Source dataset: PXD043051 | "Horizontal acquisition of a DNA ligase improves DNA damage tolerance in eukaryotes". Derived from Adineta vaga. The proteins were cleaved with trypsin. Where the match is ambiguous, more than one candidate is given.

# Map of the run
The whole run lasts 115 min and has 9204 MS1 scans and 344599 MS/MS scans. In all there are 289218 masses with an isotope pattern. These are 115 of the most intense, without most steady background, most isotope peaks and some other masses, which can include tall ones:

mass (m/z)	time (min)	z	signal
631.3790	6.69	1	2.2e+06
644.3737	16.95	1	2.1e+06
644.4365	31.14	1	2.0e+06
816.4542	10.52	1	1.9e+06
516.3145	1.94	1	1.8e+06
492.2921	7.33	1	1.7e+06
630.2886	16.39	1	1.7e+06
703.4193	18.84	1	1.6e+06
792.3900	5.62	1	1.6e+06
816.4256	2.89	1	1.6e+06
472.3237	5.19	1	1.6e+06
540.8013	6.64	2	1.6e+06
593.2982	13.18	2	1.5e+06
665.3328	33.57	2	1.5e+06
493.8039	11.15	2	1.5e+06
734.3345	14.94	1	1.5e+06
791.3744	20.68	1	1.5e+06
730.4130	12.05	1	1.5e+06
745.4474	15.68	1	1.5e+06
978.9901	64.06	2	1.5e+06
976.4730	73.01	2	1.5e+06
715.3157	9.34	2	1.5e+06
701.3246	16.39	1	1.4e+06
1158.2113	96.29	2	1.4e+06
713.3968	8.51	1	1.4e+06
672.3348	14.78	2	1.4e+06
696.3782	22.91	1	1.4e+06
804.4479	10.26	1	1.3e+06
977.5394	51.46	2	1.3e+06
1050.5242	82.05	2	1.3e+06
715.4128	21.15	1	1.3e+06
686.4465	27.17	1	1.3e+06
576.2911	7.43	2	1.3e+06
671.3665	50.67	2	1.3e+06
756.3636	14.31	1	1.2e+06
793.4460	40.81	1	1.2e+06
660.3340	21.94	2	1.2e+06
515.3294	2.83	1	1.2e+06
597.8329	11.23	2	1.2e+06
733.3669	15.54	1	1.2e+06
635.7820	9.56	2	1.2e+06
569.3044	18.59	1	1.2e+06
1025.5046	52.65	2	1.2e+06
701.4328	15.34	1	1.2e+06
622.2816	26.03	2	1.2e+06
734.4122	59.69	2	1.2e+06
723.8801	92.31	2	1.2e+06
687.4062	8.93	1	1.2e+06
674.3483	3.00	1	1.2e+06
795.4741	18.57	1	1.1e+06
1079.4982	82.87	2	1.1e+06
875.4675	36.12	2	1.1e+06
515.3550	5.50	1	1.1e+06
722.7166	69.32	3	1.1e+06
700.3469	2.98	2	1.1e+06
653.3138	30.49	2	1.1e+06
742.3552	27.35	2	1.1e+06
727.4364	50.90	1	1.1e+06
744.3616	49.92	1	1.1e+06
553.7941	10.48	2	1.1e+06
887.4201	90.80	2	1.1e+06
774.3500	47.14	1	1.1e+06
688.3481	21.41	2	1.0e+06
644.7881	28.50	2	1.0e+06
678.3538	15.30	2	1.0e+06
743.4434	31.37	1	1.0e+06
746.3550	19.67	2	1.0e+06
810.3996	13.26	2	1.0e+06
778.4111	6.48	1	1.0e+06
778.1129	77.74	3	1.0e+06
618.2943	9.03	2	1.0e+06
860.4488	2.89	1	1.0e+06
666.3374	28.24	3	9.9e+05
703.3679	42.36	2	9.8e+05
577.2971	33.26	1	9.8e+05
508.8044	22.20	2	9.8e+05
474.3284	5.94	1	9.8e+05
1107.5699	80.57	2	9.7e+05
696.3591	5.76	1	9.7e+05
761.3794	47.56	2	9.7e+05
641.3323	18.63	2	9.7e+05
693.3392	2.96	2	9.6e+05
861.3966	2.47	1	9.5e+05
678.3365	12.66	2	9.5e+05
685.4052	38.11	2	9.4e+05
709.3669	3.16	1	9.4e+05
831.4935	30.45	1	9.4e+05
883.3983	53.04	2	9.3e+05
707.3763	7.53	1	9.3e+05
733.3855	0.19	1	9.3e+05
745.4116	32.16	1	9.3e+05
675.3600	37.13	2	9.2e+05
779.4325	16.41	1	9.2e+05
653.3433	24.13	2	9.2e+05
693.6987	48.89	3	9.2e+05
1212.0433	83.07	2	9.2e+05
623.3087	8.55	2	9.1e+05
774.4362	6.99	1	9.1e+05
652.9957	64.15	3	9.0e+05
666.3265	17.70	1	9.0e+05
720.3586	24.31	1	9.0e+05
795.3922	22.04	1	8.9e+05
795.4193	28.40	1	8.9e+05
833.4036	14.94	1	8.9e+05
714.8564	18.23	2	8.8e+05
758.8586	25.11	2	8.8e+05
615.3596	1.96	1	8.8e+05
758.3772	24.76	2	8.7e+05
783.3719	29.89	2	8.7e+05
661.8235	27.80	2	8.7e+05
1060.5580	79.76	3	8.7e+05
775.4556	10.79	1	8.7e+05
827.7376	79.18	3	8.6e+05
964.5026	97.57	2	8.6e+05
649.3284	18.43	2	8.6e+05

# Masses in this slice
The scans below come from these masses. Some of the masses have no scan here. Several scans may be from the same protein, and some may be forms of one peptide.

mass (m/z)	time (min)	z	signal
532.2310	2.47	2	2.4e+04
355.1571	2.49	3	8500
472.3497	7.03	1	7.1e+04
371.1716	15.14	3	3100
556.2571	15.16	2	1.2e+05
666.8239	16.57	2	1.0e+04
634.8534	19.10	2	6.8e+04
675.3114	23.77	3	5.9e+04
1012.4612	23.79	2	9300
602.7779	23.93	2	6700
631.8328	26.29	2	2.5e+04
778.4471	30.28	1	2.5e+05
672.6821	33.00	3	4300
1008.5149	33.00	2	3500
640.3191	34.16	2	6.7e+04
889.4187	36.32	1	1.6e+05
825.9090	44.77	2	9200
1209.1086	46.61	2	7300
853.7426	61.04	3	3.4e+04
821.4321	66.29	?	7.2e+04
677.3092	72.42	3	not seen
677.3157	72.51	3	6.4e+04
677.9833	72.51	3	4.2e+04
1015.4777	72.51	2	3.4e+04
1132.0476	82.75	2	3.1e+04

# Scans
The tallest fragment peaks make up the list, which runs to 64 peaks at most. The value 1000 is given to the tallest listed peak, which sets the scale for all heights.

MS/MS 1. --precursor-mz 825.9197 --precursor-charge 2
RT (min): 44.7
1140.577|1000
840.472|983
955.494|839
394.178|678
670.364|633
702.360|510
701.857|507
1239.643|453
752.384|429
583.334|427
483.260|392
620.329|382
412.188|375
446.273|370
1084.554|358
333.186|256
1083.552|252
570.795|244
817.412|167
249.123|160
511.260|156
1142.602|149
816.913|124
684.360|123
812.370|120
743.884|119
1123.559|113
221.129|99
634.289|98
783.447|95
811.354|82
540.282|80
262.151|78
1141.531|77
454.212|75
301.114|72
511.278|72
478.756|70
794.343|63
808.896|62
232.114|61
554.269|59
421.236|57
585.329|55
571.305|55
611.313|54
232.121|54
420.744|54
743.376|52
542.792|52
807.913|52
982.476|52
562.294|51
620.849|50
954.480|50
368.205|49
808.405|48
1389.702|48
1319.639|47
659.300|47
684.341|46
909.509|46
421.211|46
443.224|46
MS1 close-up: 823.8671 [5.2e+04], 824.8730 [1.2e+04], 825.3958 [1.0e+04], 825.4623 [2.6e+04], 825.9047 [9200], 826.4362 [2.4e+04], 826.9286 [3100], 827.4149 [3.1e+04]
Top hit: FTYVGQDGLSHIASR, 0.99
Peak identities:
1140.577|1000 y11
840.472|983 y8
955.494|839 y9
394.178|678 b3-H2O
670.364|633 y6
702.360|510 y13++ isotope
701.857|507 y13++
1239.643|453 y12
752.384|429 y14++
583.334|427 y5
483.260|392 a4
620.329|382 y12++
412.188|375 b3
446.273|370 y4
1084.554|358 ?
333.186|256 y3
1083.552|252 y10
570.795|244 y11++
817.412|167 parent-NH3++
249.123|160 b2
511.260|156 b4
1142.602|149 ?
816.913|124 parent-H2O++
684.360|123 ?
812.370|120 ?
743.884|119 ?
1123.559|113 y11-NH3
221.129|99 a2
634.289|98 ?
783.447|95 y7
811.354|82 b7
540.282|80 ?
262.151|78 y2
1141.531|77 ?
454.212|75 ?
301.114|72 internal GQD
511.278|72 ?
478.756|70 ?
794.343|63 b7-NH3
808.896|62 ?
232.114|61 ?
554.269|59 ?
421.236|57 ?
585.329|55 ?
571.305|55 ?
611.313|54 y12-H2O++
232.121|54 ?
420.744|54 y8++
743.376|52 y14-H2O++
542.792|52 ?
807.913|52 ?
982.476|52 ?
562.294|51 ?
620.849|50 ?
954.480|50 ?
368.205|49 ?
808.405|48 ?
1389.702|48 b13
1319.639|47 ?
659.300|47 ?
684.341|46 ?
909.509|46 ?
421.211|46 internal TYVG
443.224|46 ?

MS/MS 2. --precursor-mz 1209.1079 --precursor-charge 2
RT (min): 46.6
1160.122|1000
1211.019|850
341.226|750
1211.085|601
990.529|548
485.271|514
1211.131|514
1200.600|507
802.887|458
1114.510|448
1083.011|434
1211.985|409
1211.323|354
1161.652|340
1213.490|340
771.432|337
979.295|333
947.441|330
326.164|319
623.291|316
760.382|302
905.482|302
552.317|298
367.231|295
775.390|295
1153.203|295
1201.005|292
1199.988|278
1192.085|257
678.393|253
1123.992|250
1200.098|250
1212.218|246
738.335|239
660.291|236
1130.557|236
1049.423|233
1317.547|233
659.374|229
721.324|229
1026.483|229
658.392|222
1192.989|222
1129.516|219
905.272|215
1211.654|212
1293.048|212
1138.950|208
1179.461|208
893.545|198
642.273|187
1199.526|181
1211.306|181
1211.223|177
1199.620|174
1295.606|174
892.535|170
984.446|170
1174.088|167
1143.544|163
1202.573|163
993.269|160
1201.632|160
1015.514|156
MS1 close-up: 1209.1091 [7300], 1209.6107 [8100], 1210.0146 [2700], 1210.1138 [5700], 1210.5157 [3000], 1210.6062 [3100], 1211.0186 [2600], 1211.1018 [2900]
Top hit: not identified

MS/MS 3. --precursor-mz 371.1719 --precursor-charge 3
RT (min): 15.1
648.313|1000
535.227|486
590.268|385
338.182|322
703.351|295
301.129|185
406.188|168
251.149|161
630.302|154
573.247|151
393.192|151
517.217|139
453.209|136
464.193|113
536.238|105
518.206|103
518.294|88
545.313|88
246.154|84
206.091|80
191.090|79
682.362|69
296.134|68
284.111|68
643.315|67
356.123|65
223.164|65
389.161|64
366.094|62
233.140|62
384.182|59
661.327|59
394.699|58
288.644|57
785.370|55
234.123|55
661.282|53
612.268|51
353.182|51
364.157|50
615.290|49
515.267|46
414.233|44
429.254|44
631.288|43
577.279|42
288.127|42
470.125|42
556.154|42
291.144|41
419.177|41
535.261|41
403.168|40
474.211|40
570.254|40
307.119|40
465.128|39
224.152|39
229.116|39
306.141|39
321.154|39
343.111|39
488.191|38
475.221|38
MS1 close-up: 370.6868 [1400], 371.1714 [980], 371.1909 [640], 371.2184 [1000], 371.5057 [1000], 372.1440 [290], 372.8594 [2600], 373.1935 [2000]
Top hit: YYHLEC[Carbamidomethyl]AR, 0.99
Peak identities:
648.313|1000 y5
535.227|486 y4
590.268|385 ?
338.182|322 ?
703.351|295 ?
301.129|185 internal YH
406.188|168 y3
251.149|161 internal HL
630.302|154 y5-H2O
573.247|151 ?
393.192|151 y6++
517.217|139 y4-H2O
453.209|136 ?
464.193|113 b3
536.238|105 ?
518.206|103 y4-NH3
518.294|88 ?
545.313|88 ?
246.154|84 y2
206.091|80 ?
191.090|79 ?
682.362|69 ?
296.134|68 ?
284.111|68 ?
643.315|67 ?
356.123|65 ?
223.164|65 ?
389.161|64 y3-NH3
366.094|62 ?
233.140|62 ?
384.182|59 y6-H2O++
661.327|59 ?
394.699|58 ?
288.644|57 ?
785.370|55 y6
234.123|55 ?
661.282|53 ?
612.268|51 ?
353.182|51 ?
364.157|50 ?
615.290|49 ?
515.267|46 ?
414.233|44 ?
429.254|44 ?
631.288|43 y5-NH3
577.279|42 b4
288.127|42 ?
470.125|42 ?
556.154|42 ?
291.144|41 ?
419.177|41 ?
535.261|41 ?
403.168|40 internal LEC[Carbamidomethyl]
474.211|40 ?
570.254|40 ?
307.119|40 ?
465.128|39 ?
224.152|39 ?
229.116|39 ?
306.141|39 ?
321.154|39 ?
343.111|39 ?
488.191|38 ?
475.221|38 ?

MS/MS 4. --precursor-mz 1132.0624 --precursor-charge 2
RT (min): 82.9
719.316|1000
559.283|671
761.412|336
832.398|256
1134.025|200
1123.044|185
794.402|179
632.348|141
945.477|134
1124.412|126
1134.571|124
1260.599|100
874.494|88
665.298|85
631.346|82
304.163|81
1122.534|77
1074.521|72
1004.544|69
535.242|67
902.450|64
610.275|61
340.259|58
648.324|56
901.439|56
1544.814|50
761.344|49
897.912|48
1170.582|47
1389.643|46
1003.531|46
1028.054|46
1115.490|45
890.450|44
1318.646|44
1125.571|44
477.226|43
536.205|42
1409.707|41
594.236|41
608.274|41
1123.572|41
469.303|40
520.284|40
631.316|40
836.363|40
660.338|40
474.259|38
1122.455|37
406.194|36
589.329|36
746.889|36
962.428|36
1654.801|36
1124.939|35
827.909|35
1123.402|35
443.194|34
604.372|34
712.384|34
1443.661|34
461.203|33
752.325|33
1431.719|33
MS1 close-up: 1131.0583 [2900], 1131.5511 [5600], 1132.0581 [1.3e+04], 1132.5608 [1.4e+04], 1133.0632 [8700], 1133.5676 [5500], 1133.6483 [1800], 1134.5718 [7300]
Top hit: ILLEYEIEEGELIC[Carbamidomethyl]PETGR, 0.99
Peak identities:
719.316|1000 y6
559.283|671 y5
761.412|336 b6
832.398|256 y7
1134.025|200 ?
1123.044|185 parent-H2O++
794.402|179 ?
632.348|141 ?
945.477|134 y8
1124.412|126 ?
1134.571|124 ?
1260.599|100 y11
874.494|88 b7
665.298|85 ?
631.346|82 ?
304.163|81 ?
1122.534|77 ?
1074.521|72 y9
1004.544|69 ?
535.242|67 internal LEYE
902.450|64 ?
610.275|61 ?
340.259|58 b3
648.324|56 ?
901.439|56 ?
1544.814|50 b13
761.344|49 ?
897.912|48 y15++
1170.582|47 ?
1389.643|46 y12
1003.531|46 b8
1028.054|46 ?
1115.490|45 ?
890.450|44 ?
1318.646|44 b11
1125.571|44 ?
477.226|43 ?
536.205|42 ?
1409.707|41 ?
594.236|41 ?
608.274|41 ?
1123.572|41 ?
469.303|40 b4
520.284|40 ?
631.316|40 ?
836.363|40 ?
660.338|40 ?
474.259|38 ?
1122.455|37 ?
406.194|36 internal LEY
589.329|36 ?
746.889|36 ?
962.428|36 y16++
1654.801|36 ?
1124.939|35 ?
827.909|35 ?
1123.402|35 ?
443.194|34 ?
604.372|34 ?
712.384|34 ?
1443.661|34 ?
461.203|33 ?
752.325|33 ?
1431.719|33 b12

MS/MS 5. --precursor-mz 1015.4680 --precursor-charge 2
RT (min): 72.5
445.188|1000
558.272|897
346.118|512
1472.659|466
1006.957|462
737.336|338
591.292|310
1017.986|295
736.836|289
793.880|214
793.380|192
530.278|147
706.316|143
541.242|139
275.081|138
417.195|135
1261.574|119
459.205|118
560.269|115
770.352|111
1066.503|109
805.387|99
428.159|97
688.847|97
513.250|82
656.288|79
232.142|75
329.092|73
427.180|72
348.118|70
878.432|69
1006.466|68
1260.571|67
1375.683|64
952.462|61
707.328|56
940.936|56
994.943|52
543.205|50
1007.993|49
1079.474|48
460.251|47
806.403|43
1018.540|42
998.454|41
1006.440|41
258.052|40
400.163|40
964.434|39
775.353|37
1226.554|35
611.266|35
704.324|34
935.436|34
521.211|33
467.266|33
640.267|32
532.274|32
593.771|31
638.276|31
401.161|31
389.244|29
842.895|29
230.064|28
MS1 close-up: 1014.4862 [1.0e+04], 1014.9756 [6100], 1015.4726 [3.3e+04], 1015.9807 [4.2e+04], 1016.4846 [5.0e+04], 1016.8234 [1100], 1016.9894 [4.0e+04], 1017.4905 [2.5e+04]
Top hit: C[Propionamide]NAVVPDGHNFVDMLDGR, 0.70
Peak identities:
445.188|1000 ?
558.272|897 b5
346.118|512 ?
1472.659|466 y13
1006.957|462 parent-NH3++
737.336|338 y13++ isotope
591.292|310 y5
1017.986|295 ?
736.836|289 y13++
793.880|214 ?
793.380|192 ?
530.278|147 a5
706.316|143 y6
541.242|139 b5-NH3
275.081|138 ?
417.195|135 ?
1261.574|119 ?
459.205|118 b4
560.269|115 ?
770.352|111 b7
1066.503|109 y9
805.387|99 y7
428.159|97 ?
688.847|97 ?
513.250|82 ?
656.288|79 ?
232.142|75 y2
329.092|73 ?
427.180|72 ?
348.118|70 ?
878.432|69 ?
1006.466|68 parent-H2O++
1260.571|67 y11
1375.683|64 ?
952.462|61 y8
707.328|56 ?
940.936|56 ?
994.943|52 ?
543.205|50 ?
1007.993|49 ?
1079.474|48 ?
460.251|47 y4
806.403|43 ?
1018.540|42 ?
998.454|41 ?
1006.440|41 ?
258.052|40 ?
400.163|40 ?
964.434|39 b9
775.353|37 ?
1226.554|35 ?
611.266|35 ?
704.324|34 ?
935.436|34 y8-NH3
521.211|33 internal PDGHN
467.266|33 ?
640.267|32 ?
532.274|32 ?
593.771|31 y10-NH3++
638.276|31 ?
401.161|31 ?
389.244|29 ?
842.895|29 ?
230.064|28 ?

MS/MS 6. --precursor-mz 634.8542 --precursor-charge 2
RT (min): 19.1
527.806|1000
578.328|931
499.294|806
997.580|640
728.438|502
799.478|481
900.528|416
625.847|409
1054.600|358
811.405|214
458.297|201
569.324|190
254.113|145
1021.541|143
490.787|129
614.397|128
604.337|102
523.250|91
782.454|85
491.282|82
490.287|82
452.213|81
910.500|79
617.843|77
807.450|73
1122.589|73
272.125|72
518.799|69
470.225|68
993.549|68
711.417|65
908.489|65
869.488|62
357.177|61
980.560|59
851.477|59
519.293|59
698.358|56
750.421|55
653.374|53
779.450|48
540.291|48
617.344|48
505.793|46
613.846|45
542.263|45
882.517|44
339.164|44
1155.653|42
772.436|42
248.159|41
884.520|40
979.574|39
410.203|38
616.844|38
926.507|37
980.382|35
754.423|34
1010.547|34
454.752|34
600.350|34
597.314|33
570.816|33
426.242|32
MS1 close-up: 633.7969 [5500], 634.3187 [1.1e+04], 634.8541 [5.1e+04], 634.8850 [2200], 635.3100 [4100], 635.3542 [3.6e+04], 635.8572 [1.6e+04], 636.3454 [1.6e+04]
Top hit: [Acetyl]-ATGPTANRPLTK, 0.99
Peak identities:
527.806|1000 y10++
578.328|931 y11++
499.294|806 y9++
997.580|640 y9
728.438|502 y6
799.478|481 y7
900.528|416 y8
625.847|409 parent-H2O++
1054.600|358 y10
811.405|214 b8
458.297|201 y4
569.324|190 y11-H2O++
254.113|145 b3-H2O
1021.541|143 b10
490.787|129 ?
614.397|128 y5
604.337|102 ?
523.250|91 b6-H2O
782.454|85 y7-NH3
491.282|82 ?
490.287|82 y9-H2O++
452.213|81 b5-H2O
910.500|79 ?
617.843|77 ?
807.450|73 ?
1122.589|73 b11
272.125|72 b3
518.799|69 y10-H2O++
470.225|68 b5
993.549|68 a10
711.417|65 y6-NH3
908.489|65 ?
869.488|62 ?
357.177|61 internal TGPT
980.560|59 y9-NH3
851.477|59 ?
519.293|59 y10-NH3++
698.358|56 ?
750.421|55 ?
653.374|53 ?
779.450|48 ?
540.291|48 internal PTANR
617.344|48 ?
505.793|46 ?
613.846|45 ?
542.263|45 ?
882.517|44 y8-H2O
339.164|44 ?
1155.653|42 y11
772.436|42 ?
248.159|41 y2
884.520|40 ?
979.574|39 y9-H2O
410.203|38 ?
616.844|38 ?
926.507|37 ?
980.382|35 ?
754.423|34 ?
1010.547|34 ?
454.752|34 ?
600.350|34 ?
597.314|33 ?
570.816|33 ?
426.242|32 ?

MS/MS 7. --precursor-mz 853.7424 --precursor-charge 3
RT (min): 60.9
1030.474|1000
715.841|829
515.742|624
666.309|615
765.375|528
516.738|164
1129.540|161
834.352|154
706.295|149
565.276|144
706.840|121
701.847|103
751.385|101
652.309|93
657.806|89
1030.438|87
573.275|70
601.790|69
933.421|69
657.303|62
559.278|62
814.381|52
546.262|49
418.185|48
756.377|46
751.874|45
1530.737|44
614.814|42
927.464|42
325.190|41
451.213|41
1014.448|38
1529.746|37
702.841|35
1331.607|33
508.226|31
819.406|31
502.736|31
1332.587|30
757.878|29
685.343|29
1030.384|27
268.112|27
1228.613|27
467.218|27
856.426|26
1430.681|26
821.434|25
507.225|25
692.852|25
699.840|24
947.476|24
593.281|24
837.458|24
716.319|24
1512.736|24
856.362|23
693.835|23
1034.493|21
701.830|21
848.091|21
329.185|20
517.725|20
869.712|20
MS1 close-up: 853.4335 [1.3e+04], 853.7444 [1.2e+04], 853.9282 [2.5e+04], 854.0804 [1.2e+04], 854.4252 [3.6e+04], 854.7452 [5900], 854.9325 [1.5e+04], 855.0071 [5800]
Top hit: no confident match

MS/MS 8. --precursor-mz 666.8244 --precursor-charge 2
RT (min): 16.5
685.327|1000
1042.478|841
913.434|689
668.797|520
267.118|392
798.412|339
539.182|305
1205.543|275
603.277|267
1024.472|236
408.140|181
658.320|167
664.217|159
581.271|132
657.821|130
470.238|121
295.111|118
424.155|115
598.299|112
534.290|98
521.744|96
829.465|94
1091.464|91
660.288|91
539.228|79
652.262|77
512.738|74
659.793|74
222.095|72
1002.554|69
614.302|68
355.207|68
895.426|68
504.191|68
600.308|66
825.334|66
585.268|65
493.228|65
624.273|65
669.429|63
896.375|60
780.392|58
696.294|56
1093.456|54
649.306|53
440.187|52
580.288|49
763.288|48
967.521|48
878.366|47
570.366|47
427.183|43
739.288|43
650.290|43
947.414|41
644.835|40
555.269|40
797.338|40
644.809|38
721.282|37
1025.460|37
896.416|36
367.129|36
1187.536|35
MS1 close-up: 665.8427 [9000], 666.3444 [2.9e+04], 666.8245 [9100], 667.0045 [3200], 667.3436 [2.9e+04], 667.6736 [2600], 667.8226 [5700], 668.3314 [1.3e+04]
Top hit: KLGSALVC[Carbamidomethyl]HTC[Carbamidomethyl]S, 0.90
Peak identities:
685.327|1000 ?
1042.478|841 ?
913.434|689 ?
668.797|520 ?
267.118|392 ?
798.412|339 ?
539.182|305 ?
1205.543|275 ?
603.277|267 ?
1024.472|236 ?
408.140|181 ?
658.320|167 parent-NH3++
664.217|159 y5
581.271|132 ?
657.821|130 parent-H2O++
470.238|121 ?
295.111|118 ?
424.155|115 ?
598.299|112 ?
534.290|98 b10++
521.744|96 ?
829.465|94 b8
1091.464|91 y10
660.288|91 ?
539.228|79 ?
652.262|77 ?
512.738|74 ?
659.793|74 ?
222.095|72 ?
1002.554|69 ?
614.302|68 b11++
355.207|68 ?
895.426|68 ?
504.191|68 y4
600.308|66 ?
825.334|66 ?
585.268|65 ?
493.228|65 ?
624.273|65 ?
669.429|63 b7
896.375|60 ?
780.392|58 ?
696.294|56 ?
1093.456|54 ?
649.306|53 ?
440.187|52 ?
580.288|49 ?
763.288|48 y6
967.521|48 ?
878.366|47 ?
570.366|47 b6
427.183|43 ?
739.288|43 ?
650.290|43 ?
947.414|41 y8
644.835|40 ?
555.269|40 ?
797.338|40 ?
644.809|38 ?
721.282|37 ?
1025.460|37 ?
896.416|36 ?
367.129|36 y3
1187.536|35 ?

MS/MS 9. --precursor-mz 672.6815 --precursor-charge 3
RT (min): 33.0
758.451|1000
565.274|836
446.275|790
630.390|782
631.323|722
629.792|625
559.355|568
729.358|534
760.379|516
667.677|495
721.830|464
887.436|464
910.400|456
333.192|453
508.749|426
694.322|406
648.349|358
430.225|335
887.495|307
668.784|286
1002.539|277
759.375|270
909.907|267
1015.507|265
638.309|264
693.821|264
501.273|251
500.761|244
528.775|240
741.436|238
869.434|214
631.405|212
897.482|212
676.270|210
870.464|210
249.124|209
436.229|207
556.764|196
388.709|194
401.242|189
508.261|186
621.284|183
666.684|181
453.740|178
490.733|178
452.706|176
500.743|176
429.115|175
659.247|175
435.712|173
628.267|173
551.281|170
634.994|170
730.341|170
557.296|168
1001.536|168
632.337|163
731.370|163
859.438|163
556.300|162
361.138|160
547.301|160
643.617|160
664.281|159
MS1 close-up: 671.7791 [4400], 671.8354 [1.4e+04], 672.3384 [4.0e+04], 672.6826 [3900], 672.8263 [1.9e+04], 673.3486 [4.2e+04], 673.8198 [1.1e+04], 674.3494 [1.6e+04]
Top hit: RPFTEQQQNEQALIASR, 0.99
Peak identities:
758.451|1000 y7
565.274|836 b9++
446.275|790 y4
630.390|782 y6
631.323|722 b5
629.792|625 b10++
559.355|568 y5
729.358|534 ?
760.379|516 ?
667.677|495 ?
721.830|464 ?
887.436|464 b7
910.400|456 ?
333.192|453 y3
508.749|426 ?
694.322|406 b11++ isotope
648.349|358 ?
430.225|335 ?
887.495|307 y8
668.784|286 ?
1002.539|277 ?
759.375|270 b6
909.907|267 ?
1015.507|265 b8
638.309|264 ?
693.821|264 b11++
501.273|251 y9++
500.761|244 ?
528.775|240 ?
741.436|238 y7-NH3
869.434|214 b7-H2O
631.405|212 ?
897.482|212 ?
676.270|210 ?
870.464|210 y8-NH3
249.124|209 internal FT
436.229|207 ?
556.764|196 b9-NH3++
388.709|194 ?
401.242|189 ?
508.261|186 b8++
621.284|183 b10-NH3++
666.684|181 parent-H2O+++
453.740|178 ?
490.733|178 ?
452.706|176 ?
500.743|176 ?
429.115|175 ?
659.247|175 ?
435.712|173 b7-NH3++
628.267|173 ?
551.281|170 ?
634.994|170 ?
730.341|170 ?
557.296|168 ?
1001.536|168 y9
632.337|163 ?
731.370|163 ?
859.438|163 a7
556.300|162 y10-H2O++
361.138|160 ?
547.301|160 ?
643.617|160 ?
664.281|159 ?

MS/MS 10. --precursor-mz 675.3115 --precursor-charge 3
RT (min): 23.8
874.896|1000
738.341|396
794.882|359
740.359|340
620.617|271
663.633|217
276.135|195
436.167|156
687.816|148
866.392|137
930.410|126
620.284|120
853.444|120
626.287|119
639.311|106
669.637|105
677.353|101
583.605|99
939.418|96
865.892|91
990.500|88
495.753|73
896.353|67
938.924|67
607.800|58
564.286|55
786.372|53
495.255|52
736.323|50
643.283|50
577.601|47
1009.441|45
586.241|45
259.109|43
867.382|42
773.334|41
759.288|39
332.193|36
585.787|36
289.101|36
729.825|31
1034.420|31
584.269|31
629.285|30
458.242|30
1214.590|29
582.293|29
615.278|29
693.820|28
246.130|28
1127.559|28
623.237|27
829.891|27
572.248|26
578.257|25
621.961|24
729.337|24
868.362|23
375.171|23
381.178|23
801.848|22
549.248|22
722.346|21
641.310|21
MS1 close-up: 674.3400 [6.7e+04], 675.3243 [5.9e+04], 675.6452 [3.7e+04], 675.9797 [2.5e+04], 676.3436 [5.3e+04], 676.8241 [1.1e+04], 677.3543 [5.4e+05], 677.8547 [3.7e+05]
Top hit: FQC[Carbamidomethyl]LTC[Carbamidomethyl]SHHITGSYQGK, 0.99
Peak identities:
874.896|1000 y15++
738.341|396 y13++
794.882|359 y14++
740.359|340 y7
620.617|271 ?
663.633|217 ?
276.135|195 b2
436.167|156 b3
687.816|148 y12++
866.392|137 y15-NH3++
930.410|126 b16-H2O++
620.284|120 ?
853.444|120 y8
626.287|119 y16+++
639.311|106 y6
669.637|105 parent-NH3+++
677.353|101 ?
583.605|99 ?
939.418|96 b16++
865.892|91 y15-H2O++
990.500|88 y9
495.753|73 y9++
896.353|67 ?
938.924|67 y16++
607.800|58 y11++
564.286|55 y10++
786.372|53 y14-NH3++
495.255|52 y4
736.323|50 ?
643.283|50 ?
577.601|47 ?
1009.441|45 ?
586.241|45 b9++
259.109|43 b2-NH3
867.382|42 ?
773.334|41 ?
759.288|39 ?
332.193|36 y3
585.787|36 ?
289.101|36 ?
729.825|31 y13-NH3++
1034.420|31 b8
584.269|31 ?
629.285|30 ?
458.242|30 ?
1214.590|29 y11
582.293|29 y5
615.278|29 ?
693.820|28 ?
246.130|28 ?
1127.559|28 y10
623.237|27 ?
829.891|27 ?
572.248|26 ?
578.257|25 ?
621.961|24 ?
729.337|24 y13-H2O++
868.362|23 ?
375.171|23 internal C[Carbamidomethyl]LT
381.178|23 ?
801.848|22 ?
549.248|22 b4
722.346|21 y7-H2O
641.310|21 ?

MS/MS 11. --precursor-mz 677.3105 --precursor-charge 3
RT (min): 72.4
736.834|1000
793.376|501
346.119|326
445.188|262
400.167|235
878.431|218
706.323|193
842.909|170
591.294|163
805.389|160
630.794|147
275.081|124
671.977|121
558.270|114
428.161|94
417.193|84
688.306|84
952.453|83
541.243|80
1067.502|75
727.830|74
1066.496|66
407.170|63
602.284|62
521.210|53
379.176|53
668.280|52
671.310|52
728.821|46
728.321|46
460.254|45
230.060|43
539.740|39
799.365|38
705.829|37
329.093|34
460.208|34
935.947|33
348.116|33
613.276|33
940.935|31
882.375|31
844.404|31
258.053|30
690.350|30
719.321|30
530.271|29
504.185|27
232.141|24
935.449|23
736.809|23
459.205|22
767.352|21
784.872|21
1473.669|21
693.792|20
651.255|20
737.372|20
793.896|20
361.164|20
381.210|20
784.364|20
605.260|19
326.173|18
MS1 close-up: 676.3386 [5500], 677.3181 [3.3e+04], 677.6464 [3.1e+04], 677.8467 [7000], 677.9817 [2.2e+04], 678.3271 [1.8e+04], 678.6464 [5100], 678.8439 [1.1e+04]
Top hit: no reliable match

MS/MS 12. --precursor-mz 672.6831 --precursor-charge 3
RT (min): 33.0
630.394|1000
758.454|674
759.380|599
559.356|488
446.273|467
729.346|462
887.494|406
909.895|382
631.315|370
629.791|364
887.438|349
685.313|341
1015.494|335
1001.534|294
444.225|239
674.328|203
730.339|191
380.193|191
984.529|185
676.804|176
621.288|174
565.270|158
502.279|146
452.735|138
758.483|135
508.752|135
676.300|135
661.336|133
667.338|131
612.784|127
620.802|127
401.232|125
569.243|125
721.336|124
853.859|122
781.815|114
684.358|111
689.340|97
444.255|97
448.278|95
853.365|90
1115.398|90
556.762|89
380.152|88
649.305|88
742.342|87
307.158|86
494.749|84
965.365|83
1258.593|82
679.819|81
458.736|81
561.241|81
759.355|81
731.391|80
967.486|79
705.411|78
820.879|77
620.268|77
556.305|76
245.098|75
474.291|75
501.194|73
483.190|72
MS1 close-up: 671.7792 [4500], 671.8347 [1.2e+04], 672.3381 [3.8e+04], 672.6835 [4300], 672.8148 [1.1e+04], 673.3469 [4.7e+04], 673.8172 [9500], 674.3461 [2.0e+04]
The same precursor as scan 9 and at about the same time. Shared peaks include that scan's b9++, b10++, y4, y5, y6, y7, y8 and y9.
Top hit: RPFTEQQQNEQALIASR, 0.99
Peak identities:
630.394|1000 y6
758.454|674 y7
759.380|599 b6
559.356|488 y5
446.273|467 y4
729.346|462 b12++
887.494|406 y8
909.895|382 ?
631.315|370 b5
629.791|364 b10++
887.438|349 b7
685.313|341 b11-NH3++
1015.494|335 b8
1001.534|294 y9
444.225|239 b7++
674.328|203 ?
730.339|191 ?
380.193|191 b6++
984.529|185 y9-NH3
676.804|176 ?
621.288|174 b10-NH3++
565.270|158 b9++
502.279|146 b4
452.735|138 ?
758.483|135 ?
508.752|135 ?
676.300|135 ?
661.336|133 ?
667.338|131 ?
612.784|127 ?
620.802|127 ?
401.232|125 b3
569.243|125 ?
721.336|124 ?
853.859|122 ?
781.815|114 ?
684.358|111 y12-H2O++
689.340|97 ?
444.255|97 y8++
448.278|95 ?
853.365|90 ?
1115.398|90 ?
556.762|89 b9-NH3++
380.152|88 ?
649.305|88 ?
742.342|87 b6-NH3
307.158|86 b5-H2O++
494.749|84 ?
965.365|83 ?
1258.593|82 b10
679.819|81 ?
458.736|81 ?
561.241|81 ?
759.355|81 ?
731.391|80 ?
967.486|79 ?
705.411|78 ?
820.879|77 ?
620.268|77 ?
556.305|76 y10-H2O++
245.098|75 ?
474.291|75 ?
501.194|73 ?
483.190|72 ?

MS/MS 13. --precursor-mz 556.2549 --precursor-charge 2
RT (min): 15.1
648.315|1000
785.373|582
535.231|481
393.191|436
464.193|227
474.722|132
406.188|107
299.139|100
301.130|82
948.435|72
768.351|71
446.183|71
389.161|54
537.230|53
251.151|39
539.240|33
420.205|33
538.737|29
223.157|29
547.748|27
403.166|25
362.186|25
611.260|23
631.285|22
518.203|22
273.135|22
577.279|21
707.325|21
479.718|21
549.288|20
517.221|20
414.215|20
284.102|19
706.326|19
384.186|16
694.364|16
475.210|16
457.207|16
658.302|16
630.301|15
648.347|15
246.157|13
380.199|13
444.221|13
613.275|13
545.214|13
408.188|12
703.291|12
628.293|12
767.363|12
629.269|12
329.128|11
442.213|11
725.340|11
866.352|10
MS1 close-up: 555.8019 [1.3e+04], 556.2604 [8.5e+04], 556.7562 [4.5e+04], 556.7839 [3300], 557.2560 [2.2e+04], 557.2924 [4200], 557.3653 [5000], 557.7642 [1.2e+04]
Same neutral mass as scan 3, in a different charge state and at about the same time. The peaks in common include that scan's b3, b4, y2, y3, y4, y5, y6 and y6++.
Top hit: YYHLEC[Carbamidomethyl]AR, 0.99
Peak identities:
648.315|1000 y5
785.373|582 y6
535.231|481 y4
393.191|436 y6++
464.193|227 b3
474.722|132 y7++
406.188|107 y3
299.139|100 a2
301.130|82 internal YH
948.435|72 y7
768.351|71 y6-NH3
446.183|71 b3-H2O
389.161|54 y3-NH3
537.230|53 ?
251.151|39 internal HL
539.240|33 ?
420.205|33 ?
538.737|29 ?
223.157|29 internal HL-CO
547.748|27 ?
403.166|25 internal LEC[Carbamidomethyl]
362.186|25 ?
611.260|23 ?
631.285|22 y5-NH3
518.203|22 y4-NH3
273.135|22 internal YH-CO
577.279|21 b4
707.325|21 ?
479.718|21 ?
549.288|20 ?
517.221|20 y4-H2O
414.215|20 internal YHL
284.102|19 ?
706.326|19 b5
384.186|16 y6-H2O++
694.364|16 ?
475.210|16 ?
457.207|16 ?
658.302|16 ?
630.301|15 y5-H2O
648.347|15 ?
246.157|13 y2
380.199|13 ?
444.221|13 ?
613.275|13 ?
545.214|13 ?
408.188|12 ?
703.291|12 ?
628.293|12 ?
767.363|12 y6-H2O
629.269|12 ?
329.128|11 ?
442.213|11 ?
725.340|11 ?
866.352|10 b6

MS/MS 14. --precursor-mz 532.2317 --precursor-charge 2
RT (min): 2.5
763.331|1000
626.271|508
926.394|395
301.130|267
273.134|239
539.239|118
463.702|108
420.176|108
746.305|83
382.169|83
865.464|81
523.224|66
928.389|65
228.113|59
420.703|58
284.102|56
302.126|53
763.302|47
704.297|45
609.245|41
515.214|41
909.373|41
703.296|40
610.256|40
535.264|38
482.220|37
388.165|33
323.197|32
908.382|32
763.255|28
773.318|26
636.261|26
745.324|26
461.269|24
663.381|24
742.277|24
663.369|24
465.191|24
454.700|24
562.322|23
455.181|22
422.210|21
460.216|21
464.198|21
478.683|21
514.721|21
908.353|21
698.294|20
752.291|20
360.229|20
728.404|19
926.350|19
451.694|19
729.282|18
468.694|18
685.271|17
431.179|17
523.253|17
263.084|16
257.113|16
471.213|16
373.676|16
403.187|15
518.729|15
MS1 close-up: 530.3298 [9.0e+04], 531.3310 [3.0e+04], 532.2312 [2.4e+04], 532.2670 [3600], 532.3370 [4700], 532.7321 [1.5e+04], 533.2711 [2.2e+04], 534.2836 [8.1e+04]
Top hit: HYHSGC[Carbamidomethyl]FR, 0.99
Peak identities:
763.331|1000 y6
626.271|508 y5
926.394|395 y7
301.130|267 b2
273.134|239 a2
539.239|118 y4
463.702|108 y7++
420.176|108 b3-H2O
746.305|83 y6-NH3
382.169|83 y6++
865.464|81 ?
523.224|66 parent-H2O++
928.389|65 ?
228.113|59 ?
420.703|58 ?
284.102|56 ?
302.126|53 ?
763.302|47 ?
704.297|45 ?
609.245|41 y5-NH3
515.214|41 ?
909.373|41 y7-NH3
703.296|40 ?
610.256|40 ?
535.264|38 ?
482.220|37 y3
388.165|33 ?
323.197|32 ?
908.382|32 y7-H2O
763.255|28 ?
773.318|26 ?
636.261|26 ?
745.324|26 y6-H2O
461.269|24 ?
663.381|24 ?
742.277|24 b6
663.369|24 ?
465.191|24 y3-NH3
454.700|24 y7-H2O++
562.322|23 ?
455.181|22 ?
422.210|21 ?
460.216|21 ?
464.198|21 ?
478.683|21 ?
514.721|21 ?
908.353|21 ?
698.294|20 ?
752.291|20 ?
360.229|20 ?
728.404|19 ?
926.350|19 ?
451.694|19 ?
729.282|18 ?
468.694|18 ?
685.271|17 ?
431.179|17 ?
523.253|17 ?
263.084|16 ?
257.113|16 ?
471.213|16 ?
373.676|16 ?
403.187|15 ?
518.729|15 ?

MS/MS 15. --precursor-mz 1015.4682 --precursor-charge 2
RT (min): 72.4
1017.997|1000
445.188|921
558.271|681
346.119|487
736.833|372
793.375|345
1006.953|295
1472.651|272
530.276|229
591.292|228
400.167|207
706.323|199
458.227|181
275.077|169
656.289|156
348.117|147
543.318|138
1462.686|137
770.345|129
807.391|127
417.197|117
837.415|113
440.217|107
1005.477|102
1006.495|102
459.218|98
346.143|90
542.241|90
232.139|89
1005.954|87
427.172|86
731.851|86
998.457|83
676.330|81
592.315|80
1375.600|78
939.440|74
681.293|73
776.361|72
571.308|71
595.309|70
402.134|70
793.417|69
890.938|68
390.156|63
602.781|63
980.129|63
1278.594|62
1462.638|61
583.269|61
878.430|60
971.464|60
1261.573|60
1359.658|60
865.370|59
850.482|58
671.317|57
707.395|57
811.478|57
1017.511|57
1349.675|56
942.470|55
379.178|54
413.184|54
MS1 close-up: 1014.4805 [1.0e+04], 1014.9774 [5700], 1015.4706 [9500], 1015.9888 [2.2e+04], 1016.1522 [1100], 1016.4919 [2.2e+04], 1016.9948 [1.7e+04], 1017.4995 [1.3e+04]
Top hit: unknown

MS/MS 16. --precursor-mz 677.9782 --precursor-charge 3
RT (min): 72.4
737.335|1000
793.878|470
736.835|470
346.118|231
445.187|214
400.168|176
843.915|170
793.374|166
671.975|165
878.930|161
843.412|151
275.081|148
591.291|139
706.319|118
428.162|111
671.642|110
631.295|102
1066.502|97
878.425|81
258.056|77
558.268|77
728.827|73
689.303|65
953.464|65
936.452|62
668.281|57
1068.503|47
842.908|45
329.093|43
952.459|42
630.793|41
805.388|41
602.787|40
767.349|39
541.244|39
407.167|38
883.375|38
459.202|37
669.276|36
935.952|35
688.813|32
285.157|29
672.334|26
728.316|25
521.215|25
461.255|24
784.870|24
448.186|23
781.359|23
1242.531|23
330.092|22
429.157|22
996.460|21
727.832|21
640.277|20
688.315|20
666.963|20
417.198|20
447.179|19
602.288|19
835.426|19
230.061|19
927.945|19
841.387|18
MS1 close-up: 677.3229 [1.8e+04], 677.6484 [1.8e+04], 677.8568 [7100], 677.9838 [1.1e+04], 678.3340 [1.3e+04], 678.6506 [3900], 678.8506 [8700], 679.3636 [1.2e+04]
Top hit: no reliable match

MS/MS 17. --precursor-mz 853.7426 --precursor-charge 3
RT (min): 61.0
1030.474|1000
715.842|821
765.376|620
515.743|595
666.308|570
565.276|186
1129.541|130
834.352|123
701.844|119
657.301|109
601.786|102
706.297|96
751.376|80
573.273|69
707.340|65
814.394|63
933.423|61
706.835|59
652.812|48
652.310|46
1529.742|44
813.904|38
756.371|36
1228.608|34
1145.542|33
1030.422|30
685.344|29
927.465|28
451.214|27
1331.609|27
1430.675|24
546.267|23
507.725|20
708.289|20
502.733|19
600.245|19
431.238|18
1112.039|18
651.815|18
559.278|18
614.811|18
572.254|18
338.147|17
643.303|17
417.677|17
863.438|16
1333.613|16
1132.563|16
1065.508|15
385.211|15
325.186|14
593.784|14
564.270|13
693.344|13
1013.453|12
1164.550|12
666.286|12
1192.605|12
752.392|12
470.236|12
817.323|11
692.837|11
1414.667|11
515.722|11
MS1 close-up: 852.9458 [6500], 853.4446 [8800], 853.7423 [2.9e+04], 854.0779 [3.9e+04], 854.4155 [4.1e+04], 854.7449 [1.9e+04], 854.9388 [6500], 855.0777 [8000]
Top hit: no confident match

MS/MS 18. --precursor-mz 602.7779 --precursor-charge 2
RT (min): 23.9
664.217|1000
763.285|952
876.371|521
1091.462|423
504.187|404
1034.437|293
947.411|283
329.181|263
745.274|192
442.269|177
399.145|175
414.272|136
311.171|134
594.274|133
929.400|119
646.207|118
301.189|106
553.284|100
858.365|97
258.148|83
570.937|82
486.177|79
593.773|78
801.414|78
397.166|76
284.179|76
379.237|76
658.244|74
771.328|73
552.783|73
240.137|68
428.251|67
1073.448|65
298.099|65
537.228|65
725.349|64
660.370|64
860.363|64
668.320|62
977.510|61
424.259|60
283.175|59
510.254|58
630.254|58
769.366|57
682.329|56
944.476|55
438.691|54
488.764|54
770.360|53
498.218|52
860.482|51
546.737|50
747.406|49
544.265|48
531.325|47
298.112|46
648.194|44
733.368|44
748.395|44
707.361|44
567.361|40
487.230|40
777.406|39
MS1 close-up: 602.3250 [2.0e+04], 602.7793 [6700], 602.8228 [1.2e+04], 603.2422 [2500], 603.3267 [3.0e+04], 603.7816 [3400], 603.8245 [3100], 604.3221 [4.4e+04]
Compared with scan 8, this peptide measures about 128.09 Da lighter. The peaks in common include that scan's y4, y5, y6, y8 and y10. Shifted by that mass: scan 8's b6 to 442.269 (b5 here).
Top hit: LGSALVC[Carbamidomethyl]HTC[Carbamidomethyl]S, 0.99
Peak identities:
664.217|1000 y5
763.285|952 y6
876.371|521 y7
1091.462|423 y10
504.187|404 y4
1034.437|293 y9
947.411|283 y8
329.181|263 b4
745.274|192 y6-H2O
442.269|177 b5
399.145|175 internal C[Carbamidomethyl]HT
414.272|136 a5
311.171|134 b4-H2O
594.274|133 ?
929.400|119 y8-H2O
646.207|118 y5-H2O
301.189|106 a4
553.284|100 ?
858.365|97 y7-H2O
258.148|83 b3
570.937|82 ?
486.177|79 y4-H2O
593.773|78 parent-H2O++
801.414|78 ?
397.166|76 internal VC[Carbamidomethyl]H
284.179|76 ?
379.237|76 ?
658.244|74 ?
771.328|73 ?
552.783|73 ?
240.137|68 b3-H2O
428.251|67 ?
1073.448|65 y10-H2O
298.099|65 internal C[Carbamidomethyl]H
537.228|65 y10-H2O++
725.349|64 ?
660.370|64 ?
860.363|64 ?
668.320|62 ?
977.510|61 ?
424.259|60 b5-H2O
283.175|59 ?
510.254|58 ?
630.254|58 ?
769.366|57 ?
682.329|56 ?
944.476|55 ?
438.691|54 y7++
488.764|54 ?
770.360|53 ?
498.218|52 ?
860.482|51 ?
546.737|50 ?
747.406|49 ?
544.265|48 ?
531.325|47 ?
298.112|46 ?
648.194|44 ?
733.368|44 ?
748.395|44 ?
707.361|44 ?
567.361|40 ?
487.230|40 ?
777.406|39 ?

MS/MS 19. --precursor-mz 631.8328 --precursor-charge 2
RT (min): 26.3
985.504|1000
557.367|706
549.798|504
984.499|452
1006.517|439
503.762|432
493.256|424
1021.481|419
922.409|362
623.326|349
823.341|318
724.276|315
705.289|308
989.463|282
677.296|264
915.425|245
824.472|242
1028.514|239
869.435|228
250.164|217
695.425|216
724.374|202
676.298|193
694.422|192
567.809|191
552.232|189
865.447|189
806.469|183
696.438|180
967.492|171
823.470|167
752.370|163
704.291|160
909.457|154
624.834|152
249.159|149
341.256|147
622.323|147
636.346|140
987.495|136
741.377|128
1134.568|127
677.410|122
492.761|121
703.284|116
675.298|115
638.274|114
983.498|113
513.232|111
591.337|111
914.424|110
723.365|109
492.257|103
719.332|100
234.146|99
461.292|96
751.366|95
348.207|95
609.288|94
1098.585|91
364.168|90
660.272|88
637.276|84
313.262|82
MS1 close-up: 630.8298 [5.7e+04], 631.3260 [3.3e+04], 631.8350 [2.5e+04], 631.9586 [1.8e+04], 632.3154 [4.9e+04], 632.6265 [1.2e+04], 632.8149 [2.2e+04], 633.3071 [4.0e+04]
Top hit: KLVVVGDGMC[Carbamidomethyl]GK, 0.99
Peak identities:
985.504|1000 ?
557.367|706 ?
549.798|504 ?
984.499|452 ?
1006.517|439 ?
503.762|432 ?
493.256|424 ?
1021.481|419 y10
922.409|362 y9
623.326|349 parent-NH3++
823.341|318 y8
724.276|315 y7
705.289|308 ?
989.463|282 ?
677.296|264 ?
915.425|245 ?
824.472|242 ?
1028.514|239 ?
869.435|228 ?
250.164|217 ?
695.425|216 ?
724.374|202 ?
676.298|193 ?
694.422|192 b7-NH3
567.809|191 ?
552.232|189 y5
865.447|189 ?
806.469|183 ?
696.438|180 ?
967.492|171 ?
823.470|167 ?
752.370|163 ?
704.291|160 ?
909.457|154 ?
624.834|152 ?
249.159|149 ?
341.256|147 b3
622.323|147 ?
636.346|140 ?
987.495|136 ?
741.377|128 ?
1134.568|127 y11
677.410|122 ?
492.761|121 ?
703.284|116 ?
675.298|115 ?
638.274|114 ?
983.498|113 ?
513.232|111 ?
591.337|111 ?
914.424|110 ?
723.365|109 ?
492.257|103 ?
719.332|100 ?
234.146|99 ?
461.292|96 ?
751.366|95 ?
348.207|95 ?
609.288|94 ?
1098.585|91 ?
364.168|90 y3
660.272|88 ?
637.276|84 ?
313.262|82 a3

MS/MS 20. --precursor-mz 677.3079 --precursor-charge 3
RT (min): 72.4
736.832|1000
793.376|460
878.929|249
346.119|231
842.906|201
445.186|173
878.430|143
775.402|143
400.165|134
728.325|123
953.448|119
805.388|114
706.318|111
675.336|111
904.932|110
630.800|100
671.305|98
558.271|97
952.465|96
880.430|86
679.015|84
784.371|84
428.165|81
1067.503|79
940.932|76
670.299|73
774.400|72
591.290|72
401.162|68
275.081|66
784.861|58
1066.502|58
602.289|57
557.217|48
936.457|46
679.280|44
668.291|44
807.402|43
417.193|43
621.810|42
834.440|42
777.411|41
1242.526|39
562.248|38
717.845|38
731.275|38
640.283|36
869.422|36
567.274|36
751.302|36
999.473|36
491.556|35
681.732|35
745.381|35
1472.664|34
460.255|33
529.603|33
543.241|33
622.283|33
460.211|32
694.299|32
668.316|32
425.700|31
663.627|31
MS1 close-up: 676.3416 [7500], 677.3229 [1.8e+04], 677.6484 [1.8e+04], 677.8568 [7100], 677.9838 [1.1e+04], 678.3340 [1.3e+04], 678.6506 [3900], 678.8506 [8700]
Top hit: unknown

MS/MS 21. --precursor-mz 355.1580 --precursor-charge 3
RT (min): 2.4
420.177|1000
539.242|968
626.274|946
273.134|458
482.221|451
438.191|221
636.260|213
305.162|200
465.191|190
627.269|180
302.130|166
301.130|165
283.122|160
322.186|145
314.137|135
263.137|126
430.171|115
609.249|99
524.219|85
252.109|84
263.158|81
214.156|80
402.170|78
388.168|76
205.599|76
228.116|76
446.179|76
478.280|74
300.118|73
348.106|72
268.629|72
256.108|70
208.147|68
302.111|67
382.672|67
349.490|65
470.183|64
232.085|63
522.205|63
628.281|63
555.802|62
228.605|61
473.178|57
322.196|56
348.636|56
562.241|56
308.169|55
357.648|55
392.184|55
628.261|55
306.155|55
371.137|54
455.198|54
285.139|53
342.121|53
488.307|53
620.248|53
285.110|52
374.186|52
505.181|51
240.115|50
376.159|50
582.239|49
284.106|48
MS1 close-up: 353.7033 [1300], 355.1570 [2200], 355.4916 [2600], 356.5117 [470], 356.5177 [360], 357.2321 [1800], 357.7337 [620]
The same neutral mass as scan 14, at another charge and at about the same time. Recurring here: scan 14's b2, y3, y4 and y5.
Top hit: HYHSGC[Carbamidomethyl]FR, 0.98
Peak identities:
420.177|1000 b3-H2O
539.242|968 y4
626.274|946 y5
273.134|458 a2
482.221|451 y3
438.191|221 b3
636.260|213 ?
305.162|200 y2-NH3
465.191|190 y3-NH3
627.269|180 ?
302.130|166 ?
301.130|165 b2
283.122|160 b2-H2O
322.186|145 y2
314.137|135 ?
263.137|126 ?
430.171|115 ?
609.249|99 y5-NH3
524.219|85 ?
252.109|84 ?
263.158|81 ?
214.156|80 ?
402.170|78 ?
388.168|76 ?
205.599|76 ?
228.116|76 ?
446.179|76 ?
478.280|74 ?
300.118|73 ?
348.106|72 ?
268.629|72 ?
256.108|70 ?
208.147|68 ?
302.111|67 ?
382.672|67 ?
349.490|65 ?
470.183|64 ?
232.085|63 ?
522.205|63 ?
628.281|63 ?
555.802|62 ?
228.605|61 ?
473.178|57 ?
322.196|56 ?
348.636|56 ?
562.241|56 ?
308.169|55 ?
357.648|55 ?
392.184|55 ?
628.261|55 ?
306.155|55 ?
371.137|54 ?
455.198|54 ?
285.139|53 ?
342.121|53 ?
488.307|53 ?
620.248|53 ?
285.110|52 ?
374.186|52 ?
505.181|51 ?
240.115|50 ?
376.159|50 ?
582.239|49 b5
284.106|48 ?

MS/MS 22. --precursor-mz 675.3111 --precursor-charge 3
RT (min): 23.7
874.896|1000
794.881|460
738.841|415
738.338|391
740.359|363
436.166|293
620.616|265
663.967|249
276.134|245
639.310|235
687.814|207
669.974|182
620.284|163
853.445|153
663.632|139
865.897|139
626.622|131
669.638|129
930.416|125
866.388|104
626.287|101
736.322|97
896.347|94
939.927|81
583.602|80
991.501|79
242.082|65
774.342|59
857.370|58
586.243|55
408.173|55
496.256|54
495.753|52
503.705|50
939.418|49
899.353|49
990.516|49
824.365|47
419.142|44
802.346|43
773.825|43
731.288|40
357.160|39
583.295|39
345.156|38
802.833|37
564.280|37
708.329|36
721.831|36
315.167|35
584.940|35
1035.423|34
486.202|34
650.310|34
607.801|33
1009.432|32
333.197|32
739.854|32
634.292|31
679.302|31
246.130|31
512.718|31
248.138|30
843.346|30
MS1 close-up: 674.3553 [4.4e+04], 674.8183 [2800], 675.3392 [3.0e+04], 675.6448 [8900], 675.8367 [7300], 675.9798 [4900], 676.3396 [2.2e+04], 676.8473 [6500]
The same precursor as scan 10 and at about the same time. Recurring here: scan 10's y9++, y10++, y11++, y12++, y13++, y14++, y15++ and y16+++.
Top hit: FQC[Carbamidomethyl]LTC[Carbamidomethyl]SHHITGSYQGK, 0.99
Peak identities:
874.896|1000 y15++
794.881|460 y14++
738.841|415 y13++ isotope
738.338|391 y13++
740.359|363 y7
436.166|293 b3
620.616|265 ?
663.967|249 ?
276.134|245 b2
639.310|235 y6
687.814|207 y12++
669.974|182 parent-NH3+++ isotope
620.284|163 ?
853.445|153 y8
663.632|139 ?
865.897|139 y15-H2O++
626.622|131 y16+++ isotope
669.638|129 parent-NH3+++
930.416|125 ?
866.388|104 y15-NH3++
626.287|101 y16+++
736.322|97 ?
896.347|94 ?
939.927|81 b16++ isotope
583.602|80 y15+++
991.501|79 ?
242.082|65 ?
774.342|59 ?
857.370|58 ?
586.243|55 b9++
408.173|55 a3
496.256|54 y9++ isotope
495.753|52 y9++
503.705|50 ?
939.418|49 b16++
899.353|49 ?
990.516|49 ?
824.365|47 ?
419.142|44 b3-NH3
802.346|43 ?
773.825|43 ?
731.288|40 ?
357.160|39 ?
583.295|39 ?
345.156|38 ?
802.833|37 ?
564.280|37 y10++
708.329|36 ?
721.831|36 ?
315.167|35 y3-NH3
584.940|35 ?
1035.423|34 ?
486.202|34 ?
650.310|34 ?
607.801|33 y11++
1009.432|32 ?
333.197|32 ?
739.854|32 ?
634.292|31 ?
679.302|31 y12-NH3++
246.130|31 ?
512.718|31 ?
248.138|30 a2
843.346|30 ?

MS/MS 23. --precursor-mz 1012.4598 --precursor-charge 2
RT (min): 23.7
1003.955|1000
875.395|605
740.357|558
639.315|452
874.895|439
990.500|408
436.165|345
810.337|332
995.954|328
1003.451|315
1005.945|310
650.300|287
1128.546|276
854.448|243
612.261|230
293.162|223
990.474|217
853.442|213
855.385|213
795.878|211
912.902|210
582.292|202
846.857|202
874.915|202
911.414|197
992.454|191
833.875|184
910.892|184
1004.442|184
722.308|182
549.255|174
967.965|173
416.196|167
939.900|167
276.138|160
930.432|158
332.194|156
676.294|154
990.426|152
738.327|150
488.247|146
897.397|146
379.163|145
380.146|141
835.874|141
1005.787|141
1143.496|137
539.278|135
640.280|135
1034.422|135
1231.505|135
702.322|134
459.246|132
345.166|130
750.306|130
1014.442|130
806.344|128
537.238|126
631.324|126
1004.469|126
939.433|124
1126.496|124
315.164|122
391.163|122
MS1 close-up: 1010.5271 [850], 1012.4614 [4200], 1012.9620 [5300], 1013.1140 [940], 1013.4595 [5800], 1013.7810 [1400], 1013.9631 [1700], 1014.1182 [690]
The same neutral mass as scan 22, at another charge and at about the same time. The peaks in common include scan 22's b2, b3, y6, y7, y8, y13++ and y15++.
Top hit: FQC[Carbamidomethyl]LTC[Carbamidomethyl]SHHITGSYQGK, 0.99
Peak identities:
1003.955|1000 parent-NH3++
875.395|605 y15++ isotope
740.357|558 y7
639.315|452 y6
874.895|439 y15++
990.500|408 y9
436.165|345 b3
810.337|332 b6
995.954|328 ?
1003.451|315 parent-H2O++
1005.945|310 ?
650.300|287 b5
1128.546|276 ?
854.448|243 ?
612.261|230 ?
293.162|223 ?
990.474|217 ?
853.442|213 y8
855.385|213 ?
795.878|211 ?
912.902|210 ?
582.292|202 y5
846.857|202 b14++
874.915|202 ?
911.414|197 ?
992.454|191 ?
833.875|184 ?
910.892|184 b15++
1004.442|184 ?
722.308|182 ?
549.255|174 b4
967.965|173 ?
416.196|167 ?
939.900|167 ?
276.138|160 b2
930.432|158 ?
332.194|156 y3
676.294|154 ?
990.426|152 ?
738.327|150 y13++
488.247|146 ?
897.397|146 ?
379.163|145 internal SYQ
380.146|141 ?
835.874|141 ?
1005.787|141 ?
1143.496|137 ?
539.278|135 ?
640.280|135 ?
1034.422|135 b8
1231.505|135 ?
702.322|134 ?
459.246|132 ?
345.166|130 ?
750.306|130 ?
1014.442|130 ?
806.344|128 ?
537.238|126 ?
631.324|126 ?
1004.469|126 ?
939.433|124 ?
1126.496|124 ?
315.164|122 y3-NH3
391.163|122 ?

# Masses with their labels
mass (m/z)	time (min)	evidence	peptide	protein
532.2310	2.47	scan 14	HYHSGC[Carbamidomethyl]FR	LIM zinc-binding domain-containing protein (A0A815B3R9)
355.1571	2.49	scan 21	HYHSGC[Carbamidomethyl]FR	LIM zinc-binding domain-containing protein (A0A815B3R9)
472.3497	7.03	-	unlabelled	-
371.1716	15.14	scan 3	YYHLEC[Carbamidomethyl]AR	LIM zinc-binding domain-containing protein (A0A815B3R9)
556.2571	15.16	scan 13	YYHLEC[Carbamidomethyl]AR	LIM zinc-binding domain-containing protein (A0A815B3R9)
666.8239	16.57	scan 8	KLGSALVC[Carbamidomethyl]HTC[Carbamidomethyl]S	LIM zinc-binding domain-containing protein (A0A815B3R9)
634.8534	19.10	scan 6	[Acetyl]-ATGPTANRPLTK	LIM zinc-binding domain-containing protein (A0A815B3R9)
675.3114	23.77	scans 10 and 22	FQC[Carbamidomethyl]LTC[Carbamidomethyl]SHHITGSYQGK	LIM zinc-binding domain-containing protein (A0A815B3R9)
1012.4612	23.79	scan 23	FQC[Carbamidomethyl]LTC[Carbamidomethyl]SHHITGSYQGK	LIM zinc-binding domain-containing protein (A0A815B3R9)
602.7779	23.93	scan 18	LGSALVC[Carbamidomethyl]HTC[Carbamidomethyl]S	LIM zinc-binding domain-containing protein (A0A815B3R9)
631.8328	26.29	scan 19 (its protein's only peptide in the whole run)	KLVVVGDGMC[Carbamidomethyl]GK	Uncharacterized protein (A0A814M994) (rests on one peptide)
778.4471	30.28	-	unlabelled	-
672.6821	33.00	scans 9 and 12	RPFTEQQQNEQALIASR	Serine/threonine-protein kinase PLK (A0A813PJ53)
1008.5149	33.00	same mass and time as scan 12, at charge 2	RPFTEQQQNEQALIASR	Serine/threonine-protein kinase PLK (A0A813PJ53)
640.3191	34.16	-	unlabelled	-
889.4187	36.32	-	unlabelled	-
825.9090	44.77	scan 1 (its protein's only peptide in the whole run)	FTYVGQDGLSHIASR	non-specific serine/threonine protein kinase (A0A815XX11) (rests on one peptide)
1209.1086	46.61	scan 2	unlabelled	-
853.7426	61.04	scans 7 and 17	unlabelled	-
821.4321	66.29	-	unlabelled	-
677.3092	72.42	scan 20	unlabelled	-
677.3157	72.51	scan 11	unlabelled	-
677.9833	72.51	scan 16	unlabelled	-
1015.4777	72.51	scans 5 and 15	C[Propionamide]NAVVPDGHNFVDMLDGR (uncertain)	LIM zinc-binding domain-containing protein (A0A815B3R9), if the peptide is right
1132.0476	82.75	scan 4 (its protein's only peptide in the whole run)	ILLEYEIEEGELIC[Carbamidomethyl]PETGR	Multifunctional methyltransferase subunit TRM112-like protein (A0A814RYR0) (rests on one peptide)

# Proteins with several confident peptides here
- Scans 3, 6, 8, 10, 13, 14, 18, 21, 22 and 23: 6 peptides of LIM zinc-binding domain-containing protein (XAT740_LOCUS26997, A0A815B3R9, Adineta ricciae). These scans cover residues 2-13, 97-104, 126-142, 189-196 and 211-222 of its 222 residues. Scan 5 may belong here too.